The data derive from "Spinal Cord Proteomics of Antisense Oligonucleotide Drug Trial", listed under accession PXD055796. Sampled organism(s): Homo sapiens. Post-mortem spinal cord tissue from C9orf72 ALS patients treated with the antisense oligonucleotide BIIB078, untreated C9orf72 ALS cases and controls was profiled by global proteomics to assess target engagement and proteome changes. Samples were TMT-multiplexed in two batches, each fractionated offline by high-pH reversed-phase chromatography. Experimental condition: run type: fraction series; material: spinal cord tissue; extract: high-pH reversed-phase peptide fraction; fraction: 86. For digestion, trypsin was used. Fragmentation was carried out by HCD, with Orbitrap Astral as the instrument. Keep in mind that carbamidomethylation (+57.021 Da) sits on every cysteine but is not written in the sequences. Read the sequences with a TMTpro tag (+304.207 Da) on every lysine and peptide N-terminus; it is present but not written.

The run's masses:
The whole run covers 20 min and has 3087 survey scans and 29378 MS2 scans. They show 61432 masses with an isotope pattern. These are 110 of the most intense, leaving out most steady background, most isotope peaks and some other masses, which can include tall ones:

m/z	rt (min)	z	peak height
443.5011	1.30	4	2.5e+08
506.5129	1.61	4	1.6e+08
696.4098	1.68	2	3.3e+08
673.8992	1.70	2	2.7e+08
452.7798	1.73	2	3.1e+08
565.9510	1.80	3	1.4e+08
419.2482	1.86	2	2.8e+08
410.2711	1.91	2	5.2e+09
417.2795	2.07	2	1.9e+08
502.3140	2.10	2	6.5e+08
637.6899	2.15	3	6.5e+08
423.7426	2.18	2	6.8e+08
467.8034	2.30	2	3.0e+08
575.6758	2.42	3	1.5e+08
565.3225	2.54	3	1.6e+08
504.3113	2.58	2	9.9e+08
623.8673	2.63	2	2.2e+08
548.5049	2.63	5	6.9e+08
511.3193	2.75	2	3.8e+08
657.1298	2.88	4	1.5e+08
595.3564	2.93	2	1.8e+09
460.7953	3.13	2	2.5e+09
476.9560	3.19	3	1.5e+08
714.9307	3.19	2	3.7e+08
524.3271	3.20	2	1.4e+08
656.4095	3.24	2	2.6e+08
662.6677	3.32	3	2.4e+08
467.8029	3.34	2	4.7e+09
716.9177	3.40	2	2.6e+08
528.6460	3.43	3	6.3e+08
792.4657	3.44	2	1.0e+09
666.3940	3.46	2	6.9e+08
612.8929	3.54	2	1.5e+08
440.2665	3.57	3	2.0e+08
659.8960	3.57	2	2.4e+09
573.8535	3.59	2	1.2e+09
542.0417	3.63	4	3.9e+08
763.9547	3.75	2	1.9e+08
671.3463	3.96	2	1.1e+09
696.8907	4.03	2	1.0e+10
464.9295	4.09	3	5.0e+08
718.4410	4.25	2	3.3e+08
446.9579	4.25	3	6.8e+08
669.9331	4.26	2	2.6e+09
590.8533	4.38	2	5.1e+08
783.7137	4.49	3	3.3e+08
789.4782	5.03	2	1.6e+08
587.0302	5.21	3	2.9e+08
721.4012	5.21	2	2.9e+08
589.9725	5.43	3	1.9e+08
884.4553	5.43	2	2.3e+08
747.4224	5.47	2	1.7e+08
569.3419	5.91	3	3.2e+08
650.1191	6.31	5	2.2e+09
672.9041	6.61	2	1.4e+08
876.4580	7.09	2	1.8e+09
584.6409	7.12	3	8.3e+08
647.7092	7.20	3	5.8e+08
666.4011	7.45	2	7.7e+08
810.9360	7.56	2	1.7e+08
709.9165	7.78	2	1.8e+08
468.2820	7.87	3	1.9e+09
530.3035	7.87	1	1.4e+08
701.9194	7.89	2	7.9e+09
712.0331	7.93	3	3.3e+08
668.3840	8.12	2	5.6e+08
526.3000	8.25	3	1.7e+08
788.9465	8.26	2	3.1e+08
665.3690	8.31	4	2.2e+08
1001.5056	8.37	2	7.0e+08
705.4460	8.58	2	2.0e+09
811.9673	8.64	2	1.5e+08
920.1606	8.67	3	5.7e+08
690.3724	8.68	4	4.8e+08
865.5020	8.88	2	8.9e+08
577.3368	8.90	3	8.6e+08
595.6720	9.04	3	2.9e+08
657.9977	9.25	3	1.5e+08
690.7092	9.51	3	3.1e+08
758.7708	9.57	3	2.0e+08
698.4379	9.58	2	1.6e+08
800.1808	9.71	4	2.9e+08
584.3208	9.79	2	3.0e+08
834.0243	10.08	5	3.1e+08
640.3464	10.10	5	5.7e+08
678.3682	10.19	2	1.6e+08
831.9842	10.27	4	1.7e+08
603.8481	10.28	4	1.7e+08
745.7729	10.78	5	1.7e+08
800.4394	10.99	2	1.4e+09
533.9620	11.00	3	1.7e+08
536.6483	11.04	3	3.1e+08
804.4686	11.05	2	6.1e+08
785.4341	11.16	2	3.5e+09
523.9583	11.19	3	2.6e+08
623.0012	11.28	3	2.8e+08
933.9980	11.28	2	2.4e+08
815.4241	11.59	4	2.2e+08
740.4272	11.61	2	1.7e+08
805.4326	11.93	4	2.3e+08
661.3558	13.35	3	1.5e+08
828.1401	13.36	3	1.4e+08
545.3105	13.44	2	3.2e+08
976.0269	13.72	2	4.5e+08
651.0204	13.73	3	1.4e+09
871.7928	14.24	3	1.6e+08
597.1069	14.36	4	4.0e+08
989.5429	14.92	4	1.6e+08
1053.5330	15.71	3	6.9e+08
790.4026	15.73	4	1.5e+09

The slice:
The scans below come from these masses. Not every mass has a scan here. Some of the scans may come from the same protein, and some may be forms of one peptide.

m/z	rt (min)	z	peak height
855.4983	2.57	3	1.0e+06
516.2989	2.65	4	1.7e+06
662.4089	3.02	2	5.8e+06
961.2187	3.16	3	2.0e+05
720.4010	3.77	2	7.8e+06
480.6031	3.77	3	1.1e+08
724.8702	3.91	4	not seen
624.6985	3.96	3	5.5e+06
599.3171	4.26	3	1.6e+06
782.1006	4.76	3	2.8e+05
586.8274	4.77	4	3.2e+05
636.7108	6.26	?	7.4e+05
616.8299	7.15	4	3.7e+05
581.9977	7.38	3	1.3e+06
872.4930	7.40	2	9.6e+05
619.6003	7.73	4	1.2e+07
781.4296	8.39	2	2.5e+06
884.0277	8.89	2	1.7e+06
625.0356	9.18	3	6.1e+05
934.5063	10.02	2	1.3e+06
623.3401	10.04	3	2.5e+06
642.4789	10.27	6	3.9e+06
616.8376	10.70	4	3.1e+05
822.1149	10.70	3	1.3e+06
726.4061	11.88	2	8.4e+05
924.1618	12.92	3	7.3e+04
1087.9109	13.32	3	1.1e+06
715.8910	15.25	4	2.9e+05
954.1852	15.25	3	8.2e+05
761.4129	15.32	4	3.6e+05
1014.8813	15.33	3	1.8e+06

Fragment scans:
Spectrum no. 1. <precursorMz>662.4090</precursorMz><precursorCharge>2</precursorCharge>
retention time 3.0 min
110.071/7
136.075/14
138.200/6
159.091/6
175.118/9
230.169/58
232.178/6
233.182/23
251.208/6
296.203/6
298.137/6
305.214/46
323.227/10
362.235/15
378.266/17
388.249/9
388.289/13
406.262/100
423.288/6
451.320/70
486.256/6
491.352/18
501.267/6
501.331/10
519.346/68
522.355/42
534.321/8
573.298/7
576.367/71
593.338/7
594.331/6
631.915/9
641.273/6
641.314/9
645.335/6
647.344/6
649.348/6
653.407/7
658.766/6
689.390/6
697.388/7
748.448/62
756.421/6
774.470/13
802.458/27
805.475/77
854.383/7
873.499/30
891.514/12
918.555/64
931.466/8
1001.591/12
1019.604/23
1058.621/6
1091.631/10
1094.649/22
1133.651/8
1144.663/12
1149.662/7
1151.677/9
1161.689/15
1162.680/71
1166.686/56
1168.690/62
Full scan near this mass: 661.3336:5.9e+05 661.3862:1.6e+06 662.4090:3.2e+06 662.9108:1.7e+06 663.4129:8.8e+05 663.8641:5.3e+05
What it could be: {"TLGPEAK": "95%"}
Source protein: RAC-alpha serine/threonine-protein kinase (AKT1, P31749)
Fragment annotation: y1 at 451.320, y2 at 522.355, y4 at 748.448, y5 at 805.475, y6 at 918.555, b1 at 406.262, b2 at 519.346, b3 at 576.367, b5 at 802.458, b6 at 873.499, b2-H2O at 501.331, a1 at 378.266, a2 at 491.352, a5 at 774.470, p-H2O++ at 653.407, int. PEA at 298.137, whole tag at 305.214

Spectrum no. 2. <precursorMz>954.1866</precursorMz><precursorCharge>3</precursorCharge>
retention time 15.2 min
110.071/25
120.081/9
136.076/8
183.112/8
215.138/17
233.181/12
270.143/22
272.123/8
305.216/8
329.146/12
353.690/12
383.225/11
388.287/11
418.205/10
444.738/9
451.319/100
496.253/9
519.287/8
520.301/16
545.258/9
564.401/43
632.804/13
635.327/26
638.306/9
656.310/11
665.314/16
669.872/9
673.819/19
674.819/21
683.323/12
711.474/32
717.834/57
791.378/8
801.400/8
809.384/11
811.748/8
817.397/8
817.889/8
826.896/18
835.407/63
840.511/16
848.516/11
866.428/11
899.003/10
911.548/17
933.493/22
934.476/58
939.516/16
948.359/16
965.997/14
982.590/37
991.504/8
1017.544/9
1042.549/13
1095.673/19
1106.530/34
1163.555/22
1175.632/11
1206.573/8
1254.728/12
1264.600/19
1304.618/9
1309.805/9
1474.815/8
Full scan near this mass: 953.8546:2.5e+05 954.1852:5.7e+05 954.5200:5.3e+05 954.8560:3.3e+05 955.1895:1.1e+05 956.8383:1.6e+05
What it could be: {"SQDAEVGDGTTSVTLLAAEFLK": "99%"}
Source protein: T-complex protein 1 subunit eta (CCT7, Q99832)
Fragment annotation: y1 at 451.319, y2 at 564.401, y3 at 711.474, y4 at 840.511, y5 at 911.548, y6 at 982.590, y7 at 1095.673, y9 at 1309.805, b2 at 520.301, b3 at 635.327, b5 at 835.407, b6 at 934.476, b7 at 991.504, b8 at 1106.530, b9 at 1163.555, b10 at 1264.600, b5-H2O at 817.397, int. TL at 215.138, int. VGD at 272.123, int. VGDG at 329.146, immonium F at 120.081, whole tag at 305.216

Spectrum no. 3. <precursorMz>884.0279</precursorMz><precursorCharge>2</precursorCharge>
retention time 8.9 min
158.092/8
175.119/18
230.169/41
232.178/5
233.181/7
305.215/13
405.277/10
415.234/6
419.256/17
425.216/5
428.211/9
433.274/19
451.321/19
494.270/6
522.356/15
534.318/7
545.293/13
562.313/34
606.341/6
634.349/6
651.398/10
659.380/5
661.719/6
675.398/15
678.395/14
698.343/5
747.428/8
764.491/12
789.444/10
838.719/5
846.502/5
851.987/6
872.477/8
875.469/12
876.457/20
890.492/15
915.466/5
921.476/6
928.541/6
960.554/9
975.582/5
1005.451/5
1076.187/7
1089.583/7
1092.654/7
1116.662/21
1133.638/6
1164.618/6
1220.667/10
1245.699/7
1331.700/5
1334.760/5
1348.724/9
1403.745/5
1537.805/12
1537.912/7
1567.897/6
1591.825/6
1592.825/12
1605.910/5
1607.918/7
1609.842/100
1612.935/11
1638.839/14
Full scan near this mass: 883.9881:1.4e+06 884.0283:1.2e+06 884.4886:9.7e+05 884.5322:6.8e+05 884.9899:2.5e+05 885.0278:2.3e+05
What it could be: {"QEINTLLEAK": "99%"}
Source protein: Rho-associated protein kinase 1 (ROCK1, Q13464)
Fragment annotation: y1 at 451.321, y2 at 522.356, y3 at 651.398, y4 at 764.491, y7 at 1092.654, y9 at 1334.760, b1 at 433.274, b2 at 562.313, b3 at 675.398, b4 at 789.444, b5 at 890.492, b7 at 1116.662, b8 at 1245.699, y9-NH3++ at 659.380, b2-NH3 at 545.293, b5-H2O at 872.477, a1 at 405.277, a2 at 534.318, whole tag at 305.215

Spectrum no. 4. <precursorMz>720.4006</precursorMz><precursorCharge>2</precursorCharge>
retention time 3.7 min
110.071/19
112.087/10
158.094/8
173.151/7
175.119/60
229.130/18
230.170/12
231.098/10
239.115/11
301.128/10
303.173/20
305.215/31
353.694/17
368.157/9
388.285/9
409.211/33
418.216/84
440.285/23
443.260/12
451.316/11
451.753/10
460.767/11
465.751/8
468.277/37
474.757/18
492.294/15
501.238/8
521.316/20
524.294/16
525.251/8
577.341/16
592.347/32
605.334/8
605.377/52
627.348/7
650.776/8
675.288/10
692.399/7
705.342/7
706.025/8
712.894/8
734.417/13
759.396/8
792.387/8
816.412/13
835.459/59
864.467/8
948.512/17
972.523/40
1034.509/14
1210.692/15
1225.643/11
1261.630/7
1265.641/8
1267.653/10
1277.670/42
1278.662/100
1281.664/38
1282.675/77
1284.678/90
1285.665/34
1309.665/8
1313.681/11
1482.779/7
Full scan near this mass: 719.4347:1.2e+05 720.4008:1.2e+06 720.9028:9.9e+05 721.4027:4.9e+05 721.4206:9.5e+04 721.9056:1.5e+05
What it could be: {"YHTEIVFAR": "99%"}
Source protein: Sodium/potassium-transporting ATPase subunit alpha-1 (ATP1A1, P05023)
Fragment annotation: y1 at 175.119, y4 at 492.294, y5 at 605.377, y6 at 734.417, y7 at 835.459, y8 at 972.523, b1 at 468.277, b2 at 605.334, b4++ at 418.216, b5 at 948.512, b5++ at 474.757, b6++ at 524.294, y1-NH3 at 158.094, y2-NH3 at 229.130, b4-H2O++ at 409.211, b5-H2O++ at 465.751, a1 at 440.285, a2 at 577.341, int. HTE at 368.157, immonium H at 110.071, immonium R-NH3 at 112.087, whole tag at 305.215

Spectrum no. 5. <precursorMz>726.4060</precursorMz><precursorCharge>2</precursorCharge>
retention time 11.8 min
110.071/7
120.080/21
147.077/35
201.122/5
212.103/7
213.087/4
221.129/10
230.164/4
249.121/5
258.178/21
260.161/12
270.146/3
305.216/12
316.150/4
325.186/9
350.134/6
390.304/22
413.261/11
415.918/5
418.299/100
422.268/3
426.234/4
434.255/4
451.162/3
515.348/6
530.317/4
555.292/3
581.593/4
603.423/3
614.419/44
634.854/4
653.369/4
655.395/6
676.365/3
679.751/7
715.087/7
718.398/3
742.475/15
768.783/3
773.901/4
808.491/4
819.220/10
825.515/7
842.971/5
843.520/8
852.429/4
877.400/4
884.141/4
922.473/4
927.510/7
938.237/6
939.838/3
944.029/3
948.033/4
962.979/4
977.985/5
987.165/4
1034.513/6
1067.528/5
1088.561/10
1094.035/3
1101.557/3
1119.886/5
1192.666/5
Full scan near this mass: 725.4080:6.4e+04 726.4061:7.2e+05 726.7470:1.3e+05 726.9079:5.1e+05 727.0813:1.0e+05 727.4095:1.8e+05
What it could be: no confident match

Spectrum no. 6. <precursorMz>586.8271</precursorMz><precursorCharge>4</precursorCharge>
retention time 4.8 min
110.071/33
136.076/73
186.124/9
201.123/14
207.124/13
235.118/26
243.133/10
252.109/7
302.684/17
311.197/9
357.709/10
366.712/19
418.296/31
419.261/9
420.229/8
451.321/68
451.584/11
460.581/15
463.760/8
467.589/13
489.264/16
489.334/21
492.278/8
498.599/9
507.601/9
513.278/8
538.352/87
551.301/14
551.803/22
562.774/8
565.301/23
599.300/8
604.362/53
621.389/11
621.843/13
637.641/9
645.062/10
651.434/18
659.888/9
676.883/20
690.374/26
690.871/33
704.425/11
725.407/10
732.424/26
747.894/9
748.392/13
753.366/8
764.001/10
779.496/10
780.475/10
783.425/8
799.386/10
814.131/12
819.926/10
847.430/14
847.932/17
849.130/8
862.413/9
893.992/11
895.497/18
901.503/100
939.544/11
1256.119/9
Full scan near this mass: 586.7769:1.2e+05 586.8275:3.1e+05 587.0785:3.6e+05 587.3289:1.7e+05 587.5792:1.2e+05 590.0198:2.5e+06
What it could be: {"LADQYPHLHNAELSK": "99%"}
Source protein: Transcription factor SOX-10 (SOX10, P56693) (or a close relative)
Fragment annotation: y1 at 451.321, y2 at 538.352, y3 at 651.434, y4 at 780.475, y7++ at 551.803, y9++ at 676.883, y9+++ at 451.584, y10++ at 725.407, b1 at 418.296, b2 at 489.334, b3 at 604.362, b4 at 732.424, b5 at 895.497, b7++ at 565.301, b8++ at 621.843, b9++ at 690.374, b9+++ at 460.581, b10+++ at 498.599, b12++ at 847.430, a4 at 704.425, int. LS at 201.123, int. PH-CO at 207.124, int. PH at 235.118, int. EL at 243.133, int. HN at 252.109, int. PHLHN at 599.300, immonium H at 110.071, immonium Y at 136.076, b9++ isotope at 690.871, b12++ isotope at 847.932

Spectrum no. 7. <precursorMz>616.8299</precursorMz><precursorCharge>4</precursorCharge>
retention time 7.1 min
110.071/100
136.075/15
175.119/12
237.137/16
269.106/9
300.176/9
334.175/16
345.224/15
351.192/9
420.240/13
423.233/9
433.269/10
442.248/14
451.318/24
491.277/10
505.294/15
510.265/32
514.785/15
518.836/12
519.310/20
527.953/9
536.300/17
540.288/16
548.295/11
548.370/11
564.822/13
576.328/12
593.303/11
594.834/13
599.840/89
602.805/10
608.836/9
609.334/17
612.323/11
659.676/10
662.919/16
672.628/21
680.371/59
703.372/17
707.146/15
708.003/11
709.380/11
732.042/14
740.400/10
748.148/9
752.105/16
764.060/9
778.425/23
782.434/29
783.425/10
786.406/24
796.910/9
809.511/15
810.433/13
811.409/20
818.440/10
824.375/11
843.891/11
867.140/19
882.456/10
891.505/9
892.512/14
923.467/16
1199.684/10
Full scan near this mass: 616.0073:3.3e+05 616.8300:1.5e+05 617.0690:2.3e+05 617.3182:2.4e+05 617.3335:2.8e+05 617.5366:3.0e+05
What it could be: {"AEATTLHVAPQGTAMAVSTFR with an M+1 precursor": "99%"}
Source protein: Complement component C8 gamma chain (C8G, P07360)
Fragment annotation: y1 at 175.119, y3 at 423.233, y4 at 510.265, y5 at 609.334, y6 at 680.371, y7 at 811.409, y8 at 882.456, b2 at 505.294, b3 at 576.328, b5 at 778.425, b6 at 891.505, b7++ at 514.785, b9++ at 599.840, b13-H2O++ at 782.434, b14-NH3++ at 818.440, p-NH3++++ at 612.323, immonium H at 110.071, b6 isotope at 892.512

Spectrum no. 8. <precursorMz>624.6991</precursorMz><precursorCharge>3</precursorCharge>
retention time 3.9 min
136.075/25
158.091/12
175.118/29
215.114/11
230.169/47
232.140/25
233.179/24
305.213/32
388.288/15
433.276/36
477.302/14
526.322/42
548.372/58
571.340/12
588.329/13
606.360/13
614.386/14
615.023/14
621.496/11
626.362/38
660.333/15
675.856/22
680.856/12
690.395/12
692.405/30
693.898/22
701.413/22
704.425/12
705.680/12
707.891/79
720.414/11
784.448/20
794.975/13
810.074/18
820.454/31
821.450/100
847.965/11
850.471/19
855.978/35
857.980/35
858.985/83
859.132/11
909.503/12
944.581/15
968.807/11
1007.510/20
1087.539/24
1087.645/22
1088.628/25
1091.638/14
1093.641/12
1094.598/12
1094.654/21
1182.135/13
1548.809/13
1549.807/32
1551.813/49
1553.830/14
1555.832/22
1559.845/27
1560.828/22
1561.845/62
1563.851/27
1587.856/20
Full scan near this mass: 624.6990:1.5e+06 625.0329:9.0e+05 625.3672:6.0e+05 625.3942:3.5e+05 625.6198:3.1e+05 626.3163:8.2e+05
What it could be: {"QKADEAYLIGR": "99%"}
Source protein: Pyruvate carboxylase, mitochondrial (PC, P11498)
Fragment annotation: y1 at 175.118, y2 at 232.140, y6 at 692.405, y7 at 821.450, y9 at 1007.510, y10++ at 720.414, b1 at 433.276, b4++ at 526.322, b6++ at 626.362, b7++ at 707.891, y1-NH3 at 158.091, y2-NH3 at 215.114, immonium Y at 136.075, whole tag at 305.213

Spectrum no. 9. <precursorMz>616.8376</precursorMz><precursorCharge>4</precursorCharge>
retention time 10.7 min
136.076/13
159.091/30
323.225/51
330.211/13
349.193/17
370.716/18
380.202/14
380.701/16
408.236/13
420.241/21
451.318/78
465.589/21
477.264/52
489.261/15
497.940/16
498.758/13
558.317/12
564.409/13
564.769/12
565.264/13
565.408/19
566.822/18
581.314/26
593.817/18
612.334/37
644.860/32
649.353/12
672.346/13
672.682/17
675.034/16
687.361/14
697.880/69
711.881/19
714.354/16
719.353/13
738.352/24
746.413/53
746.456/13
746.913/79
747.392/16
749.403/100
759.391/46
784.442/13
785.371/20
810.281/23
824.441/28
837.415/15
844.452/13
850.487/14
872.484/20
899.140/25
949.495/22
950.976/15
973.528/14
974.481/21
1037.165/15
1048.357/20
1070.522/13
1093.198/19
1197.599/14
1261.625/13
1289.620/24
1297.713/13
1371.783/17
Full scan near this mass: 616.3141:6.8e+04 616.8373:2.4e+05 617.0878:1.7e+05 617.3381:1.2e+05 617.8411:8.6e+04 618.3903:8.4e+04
What it could be: {"DGPNALTPPPTTPEWIK plus a sodium ion in place of a proton (+21.982 Da), site not determined": "90%"}
Source protein: Sodium/potassium-transporting ATPase subunit alpha-1 (ATP1A1, P05023)
Fragment annotation: y1 at 451.318, y2 at 564.409, y8 at 1297.713, y8++ at 649.353, y9++ at 697.880, y10++ at 746.413, b1 at 420.241, b2 at 477.264, b5 at 759.391, b6 at 872.484, b7 at 973.528, p-H2O++++ at 612.334, immonium W at 159.091, y10++ isotope at 746.913

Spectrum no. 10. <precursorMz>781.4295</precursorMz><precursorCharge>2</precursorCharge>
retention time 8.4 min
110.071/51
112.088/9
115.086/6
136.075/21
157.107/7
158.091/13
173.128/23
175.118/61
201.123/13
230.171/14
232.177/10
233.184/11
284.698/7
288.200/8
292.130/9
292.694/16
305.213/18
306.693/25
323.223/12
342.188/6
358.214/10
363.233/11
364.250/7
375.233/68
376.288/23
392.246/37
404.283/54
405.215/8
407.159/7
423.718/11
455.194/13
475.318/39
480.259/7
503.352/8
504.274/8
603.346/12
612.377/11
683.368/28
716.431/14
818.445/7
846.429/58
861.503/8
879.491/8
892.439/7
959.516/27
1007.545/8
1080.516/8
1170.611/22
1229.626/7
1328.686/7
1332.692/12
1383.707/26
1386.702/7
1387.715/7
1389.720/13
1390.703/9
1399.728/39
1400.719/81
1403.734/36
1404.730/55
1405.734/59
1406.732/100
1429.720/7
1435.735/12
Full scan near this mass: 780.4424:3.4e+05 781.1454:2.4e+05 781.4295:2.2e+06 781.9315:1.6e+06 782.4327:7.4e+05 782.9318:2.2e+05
What it could be: {"SYQYLVESIR": "99%"}
Source protein: 2-methoxy-6-polyprenyl-1,4-benzoquinol methylase, mitochondrial (COQ5, Q5HYK3)
Fragment annotation: y1 at 175.118, y2 at 288.200, y3 at 375.233, y4 at 504.274, y5 at 603.346, y6 at 716.431, y7 at 879.491, y8 at 1007.545, y9 at 1170.611, b1 at 392.246, b3 at 683.368, b4 at 846.429, b5 at 959.516, b9 at 1387.715, y1-H2O at 157.107, y1-NH3 at 158.091, y3-NH3 at 358.214, a1 at 364.250, int. QYL at 405.215, int. YQY at 455.194, immonium R-NH3 at 112.088, immonium Y at 136.075, whole tag at 305.213

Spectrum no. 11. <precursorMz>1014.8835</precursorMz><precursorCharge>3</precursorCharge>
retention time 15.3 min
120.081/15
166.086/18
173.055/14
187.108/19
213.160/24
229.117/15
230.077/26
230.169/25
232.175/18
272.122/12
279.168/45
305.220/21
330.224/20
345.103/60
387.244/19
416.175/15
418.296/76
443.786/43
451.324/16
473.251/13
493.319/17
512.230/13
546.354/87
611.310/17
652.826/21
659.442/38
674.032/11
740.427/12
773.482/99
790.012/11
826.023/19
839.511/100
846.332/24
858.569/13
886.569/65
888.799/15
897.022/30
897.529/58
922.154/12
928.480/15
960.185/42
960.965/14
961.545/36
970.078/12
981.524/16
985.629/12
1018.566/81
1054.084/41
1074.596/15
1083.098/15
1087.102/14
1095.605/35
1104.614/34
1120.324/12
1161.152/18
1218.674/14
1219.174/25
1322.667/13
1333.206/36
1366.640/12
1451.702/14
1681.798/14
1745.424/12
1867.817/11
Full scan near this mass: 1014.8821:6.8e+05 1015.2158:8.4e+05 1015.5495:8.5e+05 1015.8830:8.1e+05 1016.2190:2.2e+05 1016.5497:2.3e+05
What it could be: {"LQLNIVEMKDENATLDGGDVLF": "99%"}
Source protein: N(G),N(G)-dimethylarginine dimethylaminohydrolase 1 (DDAH1, O94760)
Fragment annotation: y1 at 166.086, y2 at 279.168, b1 at 418.296, b2 at 546.354, b3 at 659.442, b4 at 773.482, b5 at 886.569, b6 at 985.629, b9++ at 839.511, b10++ at 897.022, b11++ at 961.545, b12++ at 1018.566, b13++ at 1054.084, b14++ at 1104.614, b15++ at 1161.152, b16++ at 1218.674, b19++ at 1333.206, b14-H2O++ at 1095.605, a5 at 858.569, int. DG at 173.055, int. IV at 213.160, int. VE at 229.117, int. DGG at 230.077, int. GDV at 272.122, int. DGGD at 345.103, int. ENAT at 416.175, immonium F at 120.081, b10++ isotope at 897.529, b16++ isotope at 1219.174

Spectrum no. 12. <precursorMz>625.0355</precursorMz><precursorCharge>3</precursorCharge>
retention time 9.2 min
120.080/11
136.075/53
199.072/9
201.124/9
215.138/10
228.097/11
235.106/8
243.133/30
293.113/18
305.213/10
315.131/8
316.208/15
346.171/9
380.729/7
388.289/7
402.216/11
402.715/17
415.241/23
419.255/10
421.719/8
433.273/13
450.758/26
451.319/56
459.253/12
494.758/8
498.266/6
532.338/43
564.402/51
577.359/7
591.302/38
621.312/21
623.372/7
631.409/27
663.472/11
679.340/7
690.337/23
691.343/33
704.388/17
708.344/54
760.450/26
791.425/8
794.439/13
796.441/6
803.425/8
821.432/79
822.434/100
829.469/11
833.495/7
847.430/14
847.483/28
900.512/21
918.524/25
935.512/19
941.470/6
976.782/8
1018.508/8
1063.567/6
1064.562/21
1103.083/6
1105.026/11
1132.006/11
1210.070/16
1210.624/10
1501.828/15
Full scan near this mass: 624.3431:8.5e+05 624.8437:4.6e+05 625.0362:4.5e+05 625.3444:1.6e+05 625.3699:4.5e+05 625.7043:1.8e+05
What it could be: {"QVVESAYEVIK": "99%"}
Source protein: L-lactate dehydrogenase A chain (LDHA, P00338)
Fragment annotation: y1 at 451.319, y2 at 564.402, y3 at 663.472, b1 at 433.273, b2 at 532.338, b3 at 631.409, b4 at 760.450, b5 at 847.483, b6 at 918.524, b8 at 1210.624, b5-H2O at 829.469, b6-H2O at 900.512, b7-H2O at 1063.567, b7-NH3 at 1064.562, immonium Y at 136.075, whole tag at 305.213

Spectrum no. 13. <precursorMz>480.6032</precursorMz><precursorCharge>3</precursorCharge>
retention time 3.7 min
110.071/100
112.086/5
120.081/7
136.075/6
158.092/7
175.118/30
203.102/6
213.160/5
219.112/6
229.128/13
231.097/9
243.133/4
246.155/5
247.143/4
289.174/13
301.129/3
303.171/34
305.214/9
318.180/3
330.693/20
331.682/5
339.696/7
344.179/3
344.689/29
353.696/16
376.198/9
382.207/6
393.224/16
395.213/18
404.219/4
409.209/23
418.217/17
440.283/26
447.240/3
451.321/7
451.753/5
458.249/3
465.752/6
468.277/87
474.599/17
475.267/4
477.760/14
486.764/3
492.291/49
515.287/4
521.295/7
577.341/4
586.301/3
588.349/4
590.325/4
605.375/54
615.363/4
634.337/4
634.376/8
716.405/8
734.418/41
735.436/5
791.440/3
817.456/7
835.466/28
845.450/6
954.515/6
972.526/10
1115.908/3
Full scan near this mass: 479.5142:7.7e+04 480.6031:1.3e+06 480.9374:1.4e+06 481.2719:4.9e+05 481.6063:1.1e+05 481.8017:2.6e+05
Same neutral mass as scan 4, in a different charge state and at about the same time. The peaks in common include scan 4's b1, b4++, y1, y4, y5, y6, y7 and y8.
What it could be: {"YHTEIVFAR": "99%"}
Source protein: Sodium/potassium-transporting ATPase subunit alpha-1 (ATP1A1, P05023)
Fragment annotation: y1 at 175.118, y2 at 246.155, y3 at 393.224, y4 at 492.291, y5 at 605.375, y6 at 734.418, y7 at 835.466, y8 at 972.526, y8++ at 486.764, b1 at 468.277, b2++ at 303.171, b3++ at 353.696, b4++ at 418.217, y1-NH3 at 158.092, y2-NH3 at 229.128, y3-NH3 at 376.198, y4-NH3 at 475.267, y5-NH3 at 588.349, y6-H2O at 716.405, y7-H2O at 817.456, y8-H2O at 954.515, y8-H2O++ at 477.760, b3-H2O++ at 344.689, b4-H2O++ at 409.209, b5-H2O++ at 465.752, b6-H2O++ at 515.287, a1 at 440.283, a2 at 577.341, p-H2O+++ at 474.599, int. TE-CO at 203.102, int. IV at 213.160, int. FA at 219.112, int. TE at 231.097, int. EI at 243.133, int. VF at 247.143, int. VFA at 318.180, int. TEI at 344.179, immonium H at 110.071, immonium R-NH3 at 112.086, immonium F at 120.081, immonium Y at 136.075, whole tag at 305.214

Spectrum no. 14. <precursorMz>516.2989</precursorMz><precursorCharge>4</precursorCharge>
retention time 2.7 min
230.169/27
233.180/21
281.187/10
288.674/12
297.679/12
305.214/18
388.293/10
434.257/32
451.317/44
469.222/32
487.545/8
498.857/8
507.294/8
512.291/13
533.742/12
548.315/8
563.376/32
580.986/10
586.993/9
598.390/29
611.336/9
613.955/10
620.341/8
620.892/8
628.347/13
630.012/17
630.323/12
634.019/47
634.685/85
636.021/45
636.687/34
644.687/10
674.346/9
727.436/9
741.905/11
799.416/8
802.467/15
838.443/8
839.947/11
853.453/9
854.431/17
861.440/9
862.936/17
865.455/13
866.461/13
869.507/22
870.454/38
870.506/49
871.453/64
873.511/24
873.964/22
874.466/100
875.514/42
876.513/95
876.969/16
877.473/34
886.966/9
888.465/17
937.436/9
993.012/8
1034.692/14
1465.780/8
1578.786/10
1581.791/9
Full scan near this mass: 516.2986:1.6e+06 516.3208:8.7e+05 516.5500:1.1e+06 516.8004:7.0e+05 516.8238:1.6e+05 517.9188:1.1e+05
What it could be: {"DRDMDELKK": "90%"}
Source protein: Sodium/potassium-transporting ATPase subunit alpha-1 (ATP1A1, P05023)
Fragment annotation: y1 at 451.317, y3++ at 498.857, y4++ at 563.376, y5++ at 620.892, y8+++ at 548.315, b2++ at 288.674, b5 at 937.436, b5++ at 469.222, b6++ at 533.742, b3-NH3 at 674.346, whole tag at 305.214

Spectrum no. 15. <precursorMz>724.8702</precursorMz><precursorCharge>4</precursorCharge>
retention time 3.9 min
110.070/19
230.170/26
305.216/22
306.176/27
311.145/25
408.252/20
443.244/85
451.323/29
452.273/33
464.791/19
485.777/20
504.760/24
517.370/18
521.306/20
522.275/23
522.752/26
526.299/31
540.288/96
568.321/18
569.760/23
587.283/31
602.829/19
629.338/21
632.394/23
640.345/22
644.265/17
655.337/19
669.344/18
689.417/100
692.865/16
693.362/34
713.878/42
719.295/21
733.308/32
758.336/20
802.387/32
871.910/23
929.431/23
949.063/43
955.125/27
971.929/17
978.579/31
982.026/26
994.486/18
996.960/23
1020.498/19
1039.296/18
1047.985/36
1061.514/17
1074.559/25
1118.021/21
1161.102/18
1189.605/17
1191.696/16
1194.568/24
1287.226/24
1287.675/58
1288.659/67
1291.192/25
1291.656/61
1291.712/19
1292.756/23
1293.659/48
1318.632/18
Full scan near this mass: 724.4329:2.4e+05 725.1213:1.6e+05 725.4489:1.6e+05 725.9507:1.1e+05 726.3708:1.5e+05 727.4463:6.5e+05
What it could be: {"VLDGLTAGSSSASQQQQQQHPPGNR with an M+1 precursor": "85%"}
Source protein: Syntaxin-binding protein 5 (STXBP5, Q5T5C0)
Fragment annotation: y4 at 443.244, y5 at 540.288, y9 at 1061.514, y10 at 1189.605, y14++ at 802.387, y19++ at 996.960, b2 at 517.370, b3 at 632.394, b4 at 689.417, y9-NH3++ at 522.752, immonium H at 110.070, whole tag at 305.216

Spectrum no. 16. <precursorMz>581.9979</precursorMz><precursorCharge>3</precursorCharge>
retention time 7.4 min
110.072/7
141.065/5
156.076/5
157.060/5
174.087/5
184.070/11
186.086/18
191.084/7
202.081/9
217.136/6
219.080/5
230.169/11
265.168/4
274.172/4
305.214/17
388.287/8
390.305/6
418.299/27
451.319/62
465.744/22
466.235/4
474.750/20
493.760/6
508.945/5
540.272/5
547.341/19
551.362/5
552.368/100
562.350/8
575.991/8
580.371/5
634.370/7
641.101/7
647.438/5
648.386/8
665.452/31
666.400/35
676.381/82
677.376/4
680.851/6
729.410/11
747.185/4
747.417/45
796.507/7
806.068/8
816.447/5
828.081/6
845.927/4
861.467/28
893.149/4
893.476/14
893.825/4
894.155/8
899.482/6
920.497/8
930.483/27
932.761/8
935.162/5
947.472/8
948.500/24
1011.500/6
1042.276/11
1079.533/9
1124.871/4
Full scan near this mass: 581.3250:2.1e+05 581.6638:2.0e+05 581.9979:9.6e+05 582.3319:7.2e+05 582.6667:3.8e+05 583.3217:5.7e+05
What it could be: {"LEEANSMLTK": "99%"}
Source protein: Rho-associated protein kinase 1 (ROCK1, Q13464)
Fragment annotation: y1 at 451.319, y2 at 552.368, y3 at 665.452, y4 at 796.507, b1 at 418.299, b2 at 547.341, b3 at 676.381, b4 at 747.417, b5 at 861.467, b6 at 948.500, b7 at 1079.533, y3-H2O at 647.438, b4-H2O at 729.410, b6-H2O at 930.483, a1 at 390.305, a3 at 648.386, a6 at 920.497, p-H2O+++ at 575.991, int. NS-CO at 174.087, int. NS-H2O at 184.070, int. AN at 186.086, int. SM-CO at 191.084, int. NS at 202.081, int. SM at 219.080, whole tag at 305.214

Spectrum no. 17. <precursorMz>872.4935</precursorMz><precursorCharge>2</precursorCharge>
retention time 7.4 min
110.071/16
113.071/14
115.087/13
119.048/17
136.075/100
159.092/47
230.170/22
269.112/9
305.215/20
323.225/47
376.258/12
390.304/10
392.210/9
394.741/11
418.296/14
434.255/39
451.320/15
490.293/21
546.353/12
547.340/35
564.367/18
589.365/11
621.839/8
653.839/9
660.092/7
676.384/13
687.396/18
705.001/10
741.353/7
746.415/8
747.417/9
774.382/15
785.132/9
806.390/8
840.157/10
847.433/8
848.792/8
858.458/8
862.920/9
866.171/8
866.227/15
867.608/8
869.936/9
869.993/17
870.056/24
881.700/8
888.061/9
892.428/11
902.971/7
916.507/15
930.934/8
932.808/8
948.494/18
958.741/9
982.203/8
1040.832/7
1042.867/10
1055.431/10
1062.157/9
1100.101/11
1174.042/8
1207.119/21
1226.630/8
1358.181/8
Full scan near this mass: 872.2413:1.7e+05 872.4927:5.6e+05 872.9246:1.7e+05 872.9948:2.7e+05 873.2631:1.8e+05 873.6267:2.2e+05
Same neutral mass as scan 16, in a different charge state and at about the same time. Recurring here: scan 16's b1, b2, b3, b4, b6 and y1.
What it could be: {"LEEANSMLTK": "90%"}
Source protein: Rho-associated protein kinase 1 (ROCK1, Q13464)
Fragment annotation: y1 at 451.320, b1 at 418.296, b2 at 547.340, b3 at 676.384, b4 at 747.417, b6 at 948.494, a1 at 390.304, whole tag at 305.215

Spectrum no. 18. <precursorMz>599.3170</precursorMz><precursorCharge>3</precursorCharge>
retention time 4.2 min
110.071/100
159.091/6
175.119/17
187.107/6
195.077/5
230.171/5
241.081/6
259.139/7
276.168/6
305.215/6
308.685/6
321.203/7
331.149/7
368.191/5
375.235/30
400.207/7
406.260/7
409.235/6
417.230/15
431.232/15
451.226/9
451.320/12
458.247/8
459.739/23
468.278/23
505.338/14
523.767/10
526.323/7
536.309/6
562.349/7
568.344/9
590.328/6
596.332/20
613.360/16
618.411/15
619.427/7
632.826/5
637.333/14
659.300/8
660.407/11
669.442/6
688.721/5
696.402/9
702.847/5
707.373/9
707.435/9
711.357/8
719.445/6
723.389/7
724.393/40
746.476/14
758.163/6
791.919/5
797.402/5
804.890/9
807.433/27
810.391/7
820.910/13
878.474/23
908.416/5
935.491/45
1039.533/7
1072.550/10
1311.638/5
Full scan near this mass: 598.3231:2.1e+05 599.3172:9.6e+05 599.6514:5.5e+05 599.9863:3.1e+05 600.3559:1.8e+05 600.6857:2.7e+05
What it could be: {"YQQHGAGLFDVTR": "99%"}
Source protein: Tripeptidyl-peptidase 1 (TPP1, O14773)
Fragment annotation: y1 at 175.119, y2 at 276.168, y3 at 375.235, y5 at 637.333, y7 at 807.433, y8 at 878.474, y9 at 935.491, y10 at 1072.550, b1 at 468.278, b2 at 596.332, b3 at 724.393, b4++ at 431.232, b5++ at 459.739, b7++ at 523.767, b10++ at 711.357, y2-NH3 at 259.139, y12-NH3 at 1311.638, b3-NH3 at 707.373, b5-NH3++ at 451.226, b10-NH3++ at 702.847, a2 at 568.344, a3 at 696.402, immonium H at 110.071, whole tag at 305.215

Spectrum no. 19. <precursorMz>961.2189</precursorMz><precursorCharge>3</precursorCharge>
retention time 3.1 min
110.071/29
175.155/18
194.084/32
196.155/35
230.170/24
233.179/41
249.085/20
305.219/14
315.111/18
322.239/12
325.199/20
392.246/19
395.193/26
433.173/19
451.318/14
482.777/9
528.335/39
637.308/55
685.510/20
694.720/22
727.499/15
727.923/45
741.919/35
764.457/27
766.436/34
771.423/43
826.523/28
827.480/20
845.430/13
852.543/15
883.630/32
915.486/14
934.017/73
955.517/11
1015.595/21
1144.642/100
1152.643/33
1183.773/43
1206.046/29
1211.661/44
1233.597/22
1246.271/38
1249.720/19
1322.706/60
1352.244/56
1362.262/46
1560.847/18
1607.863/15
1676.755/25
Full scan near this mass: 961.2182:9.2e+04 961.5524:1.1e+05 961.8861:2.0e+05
What it could be: {"DKYEPAAVSEQGDKK": "98%"}
Source protein: Sodium/potassium-transporting ATPase subunit alpha-1 (ATP1A1, P05023)
Fragment annotation: y1 at 451.318, y2 at 883.630, y4++ at 528.335, y12++ at 934.017, b2 at 852.543, b3 at 1015.595, b4 at 1144.642, b8++ at 741.919, a1 at 392.246

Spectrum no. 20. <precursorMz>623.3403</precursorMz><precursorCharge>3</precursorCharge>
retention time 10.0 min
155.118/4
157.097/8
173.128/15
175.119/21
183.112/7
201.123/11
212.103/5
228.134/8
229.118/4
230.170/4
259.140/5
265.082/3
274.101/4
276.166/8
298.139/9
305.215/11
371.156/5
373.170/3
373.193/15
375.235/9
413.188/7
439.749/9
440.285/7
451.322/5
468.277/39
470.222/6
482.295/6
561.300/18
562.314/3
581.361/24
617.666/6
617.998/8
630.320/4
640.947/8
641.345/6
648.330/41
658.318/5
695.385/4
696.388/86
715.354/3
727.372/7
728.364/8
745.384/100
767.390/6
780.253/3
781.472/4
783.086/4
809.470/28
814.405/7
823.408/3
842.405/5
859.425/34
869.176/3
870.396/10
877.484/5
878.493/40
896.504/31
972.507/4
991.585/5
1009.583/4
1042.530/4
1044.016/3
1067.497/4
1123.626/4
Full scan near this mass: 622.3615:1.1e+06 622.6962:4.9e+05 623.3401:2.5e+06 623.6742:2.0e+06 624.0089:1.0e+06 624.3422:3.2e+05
What it could be: {"YLDLSLNPSGEVTR": "99%"}
Source protein: CD166 antigen (ALCAM, Q13740)
Fragment annotation: y1 at 175.119, y2 at 276.166, y3 at 375.235, y5 at 561.300, y6 at 648.330, y7 at 745.384, y7++ at 373.193, y8 at 859.425, y9 at 972.507, b1 at 468.277, b2 at 581.361, b3 at 696.388, b4 at 809.470, b5 at 896.504, b6 at 1009.583, b7 at 1123.626, y2-NH3 at 259.140, y6-H2O at 630.320, y7-H2O at 727.372, y8-NH3 at 842.405, b5-H2O at 878.493, b6-H2O at 991.585, a1 at 440.285, a4 at 781.472, p-NH3+++ at 617.666, int. LS-CO at 173.128, int. LS-H2O at 183.112, int. LS at 201.123, int. NP at 212.103, int. LN at 228.134, int. LD at 229.118, int. SGE at 274.101, int. PSGE at 371.156, int. SGEV at 373.170, int. PSGEV at 470.222, whole tag at 305.215, p-NH3+++ isotope at 617.998

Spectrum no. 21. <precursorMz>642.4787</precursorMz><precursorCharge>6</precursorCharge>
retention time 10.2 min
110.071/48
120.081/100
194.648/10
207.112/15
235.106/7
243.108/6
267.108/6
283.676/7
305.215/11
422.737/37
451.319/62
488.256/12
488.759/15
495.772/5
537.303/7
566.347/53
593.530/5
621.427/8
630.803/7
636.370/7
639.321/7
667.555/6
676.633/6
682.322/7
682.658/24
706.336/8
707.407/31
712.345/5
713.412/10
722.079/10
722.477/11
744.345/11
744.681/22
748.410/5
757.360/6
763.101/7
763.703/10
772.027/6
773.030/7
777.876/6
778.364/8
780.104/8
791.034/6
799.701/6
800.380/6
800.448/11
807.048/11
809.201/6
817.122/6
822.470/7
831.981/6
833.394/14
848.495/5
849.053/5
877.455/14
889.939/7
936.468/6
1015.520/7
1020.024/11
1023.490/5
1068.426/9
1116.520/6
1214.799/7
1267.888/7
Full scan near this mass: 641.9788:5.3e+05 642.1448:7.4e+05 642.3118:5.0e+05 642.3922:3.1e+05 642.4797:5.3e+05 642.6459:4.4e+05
What it could be: {"MTVAHMWFDNQIHEADTTENQSGVSFDK with an M+3 precursor": "95%"}
Source protein: Sodium/potassium-transporting ATPase subunit alpha-1 (ATP1A1, P05023)
Fragment annotation: y1 at 451.319, y2 at 566.347, y2++ at 283.676, y3 at 713.412, y4 at 800.448, b2 at 537.303, b3 at 636.370, b4 at 707.407, b5++ at 422.737, b6++ at 488.256, b9++ at 712.345, b11++ at 833.394, b12++ at 889.939, b13+++ at 639.321, b14+++ at 682.322, b16+++ at 744.345, int. SF-CO at 207.112, int. SF at 235.106, int. NQ at 243.108, int. HE at 267.108, immonium H at 110.071, immonium F at 120.081, whole tag at 305.215, b6++ isotope at 488.759, b14+++ isotope at 682.658, b16+++ isotope at 744.681

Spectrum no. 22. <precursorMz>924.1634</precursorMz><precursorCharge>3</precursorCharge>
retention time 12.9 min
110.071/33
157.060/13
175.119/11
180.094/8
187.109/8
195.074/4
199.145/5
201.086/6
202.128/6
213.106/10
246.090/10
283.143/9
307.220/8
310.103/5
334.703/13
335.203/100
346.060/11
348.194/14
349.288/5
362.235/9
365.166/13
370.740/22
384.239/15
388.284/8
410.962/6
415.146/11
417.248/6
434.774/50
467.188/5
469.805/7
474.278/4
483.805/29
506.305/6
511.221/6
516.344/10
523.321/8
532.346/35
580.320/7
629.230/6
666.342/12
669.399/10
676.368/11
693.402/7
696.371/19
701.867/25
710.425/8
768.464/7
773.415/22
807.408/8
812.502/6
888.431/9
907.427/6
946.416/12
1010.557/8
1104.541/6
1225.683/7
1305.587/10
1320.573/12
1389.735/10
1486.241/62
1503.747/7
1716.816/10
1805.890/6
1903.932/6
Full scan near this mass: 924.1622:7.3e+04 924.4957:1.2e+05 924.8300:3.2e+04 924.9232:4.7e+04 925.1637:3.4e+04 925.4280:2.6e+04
What it could be: {"GAVHVVVAETDYQSFAVLYLER": "99%"}
Source protein: Complement component C8 gamma chain (C8G, P07360)
Fragment annotation: y1 at 175.119, y3 at 417.248, y4 at 580.320, y5 at 693.402, y8 at 1010.557, y12 at 1503.747, y16 at 1903.932, b1 at 362.235, b3 at 532.346, b4 at 669.399, b4++ at 335.203, b5 at 768.464, b7++ at 483.805, b12++ at 773.415, y5-NH3 at 676.368, y14-NH3 at 1716.816, immonium H at 110.071

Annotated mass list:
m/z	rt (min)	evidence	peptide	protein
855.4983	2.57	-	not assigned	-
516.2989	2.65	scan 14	DRDMDELKK	ATP1A1
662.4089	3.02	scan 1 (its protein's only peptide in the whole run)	TLGPEAK	AKT1 (rests on one peptide)
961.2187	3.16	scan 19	DKYEPAAVSEQGDKK	ATP1A1
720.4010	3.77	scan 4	YHTEIVFAR	ATP1A1
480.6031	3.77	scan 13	YHTEIVFAR	ATP1A1
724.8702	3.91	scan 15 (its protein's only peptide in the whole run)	VLDGLTAGSSSASQQQQQQHPPGNR with an M+1 precursor	STXBP5 (rests on one peptide)
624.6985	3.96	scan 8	QKADEAYLIGR	PC
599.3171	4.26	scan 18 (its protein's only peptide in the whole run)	YQQHGAGLFDVTR	TPP1 (rests on one peptide)
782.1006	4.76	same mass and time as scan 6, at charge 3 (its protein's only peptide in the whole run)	LADQYPHLHNAELSK	SOX10 (or a close relative) (rests on one peptide)
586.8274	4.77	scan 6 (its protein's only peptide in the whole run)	LADQYPHLHNAELSK	SOX10 (or a close relative) (rests on one peptide)
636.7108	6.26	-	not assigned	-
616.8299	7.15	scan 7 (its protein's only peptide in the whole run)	AEATTLHVAPQGTAMAVSTFR with an M+1 precursor	C8G (rests on one peptide)
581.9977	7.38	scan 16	LEEANSMLTK	ROCK1
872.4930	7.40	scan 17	LEEANSMLTK	ROCK1
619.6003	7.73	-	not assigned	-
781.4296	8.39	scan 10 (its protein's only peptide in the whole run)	SYQYLVESIR	COQ5 (rests on one peptide)
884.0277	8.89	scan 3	QEINTLLEAK	ROCK1
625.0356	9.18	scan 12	QVVESAYEVIK	LDHA
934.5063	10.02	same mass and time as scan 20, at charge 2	YLDLSLNPSGEVTR	ALCAM
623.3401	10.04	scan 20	YLDLSLNPSGEVTR	ALCAM
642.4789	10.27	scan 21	MTVAHMWFDNQIHEADTTENQSGVSFDK with an M+3 precursor	ATP1A1
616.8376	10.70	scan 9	DGPNALTPPPTTPEWIK plus a sodium ion in place of a proton (+21.982 Da), site not determined	ATP1A1
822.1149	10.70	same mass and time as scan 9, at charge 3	DGPNALTPPPTTPEWIK, carrying a sodium ion in place of a proton (+21.982 Da) at an undetermined site	ATP1A1
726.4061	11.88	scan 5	not assigned	-
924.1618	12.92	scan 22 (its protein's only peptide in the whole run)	GAVHVVVAETDYQSFAVLYLER	C8G (rests on one peptide)
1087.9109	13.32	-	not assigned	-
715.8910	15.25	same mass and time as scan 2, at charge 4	SQDAEVGDGTTSVTLLAAEFLK	CCT7
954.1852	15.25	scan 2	SQDAEVGDGTTSVTLLAAEFLK	CCT7
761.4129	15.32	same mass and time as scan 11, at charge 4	LQLNIVEMKDENATLDGGDVLF	DDAH1
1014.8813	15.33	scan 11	LQLNIVEMKDENATLDGGDVLF	DDAH1

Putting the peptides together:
- Scans 3, 16 and 17: 2 peptides of Rho-associated protein kinase 1 (ROCK1, Q13464). These scans cover residues 809-818 and 941-950 of its 1354 residues.
- Scans 4, 9, 13, 14, 19 and 21: 5 peptides of Sodium/potassium-transporting ATPase subunit alpha-1 (ATP1A1, P05023). These scans cover residues 8-22, 29-37, 75-91, 386-413 and 684-692 of its 1023 residues.
- Scans 7 and 22: 2 peptides of Complement component C8 gamma chain (C8G, P07360). These scans cover residues 70-90 and 121-142 of its 202 residues.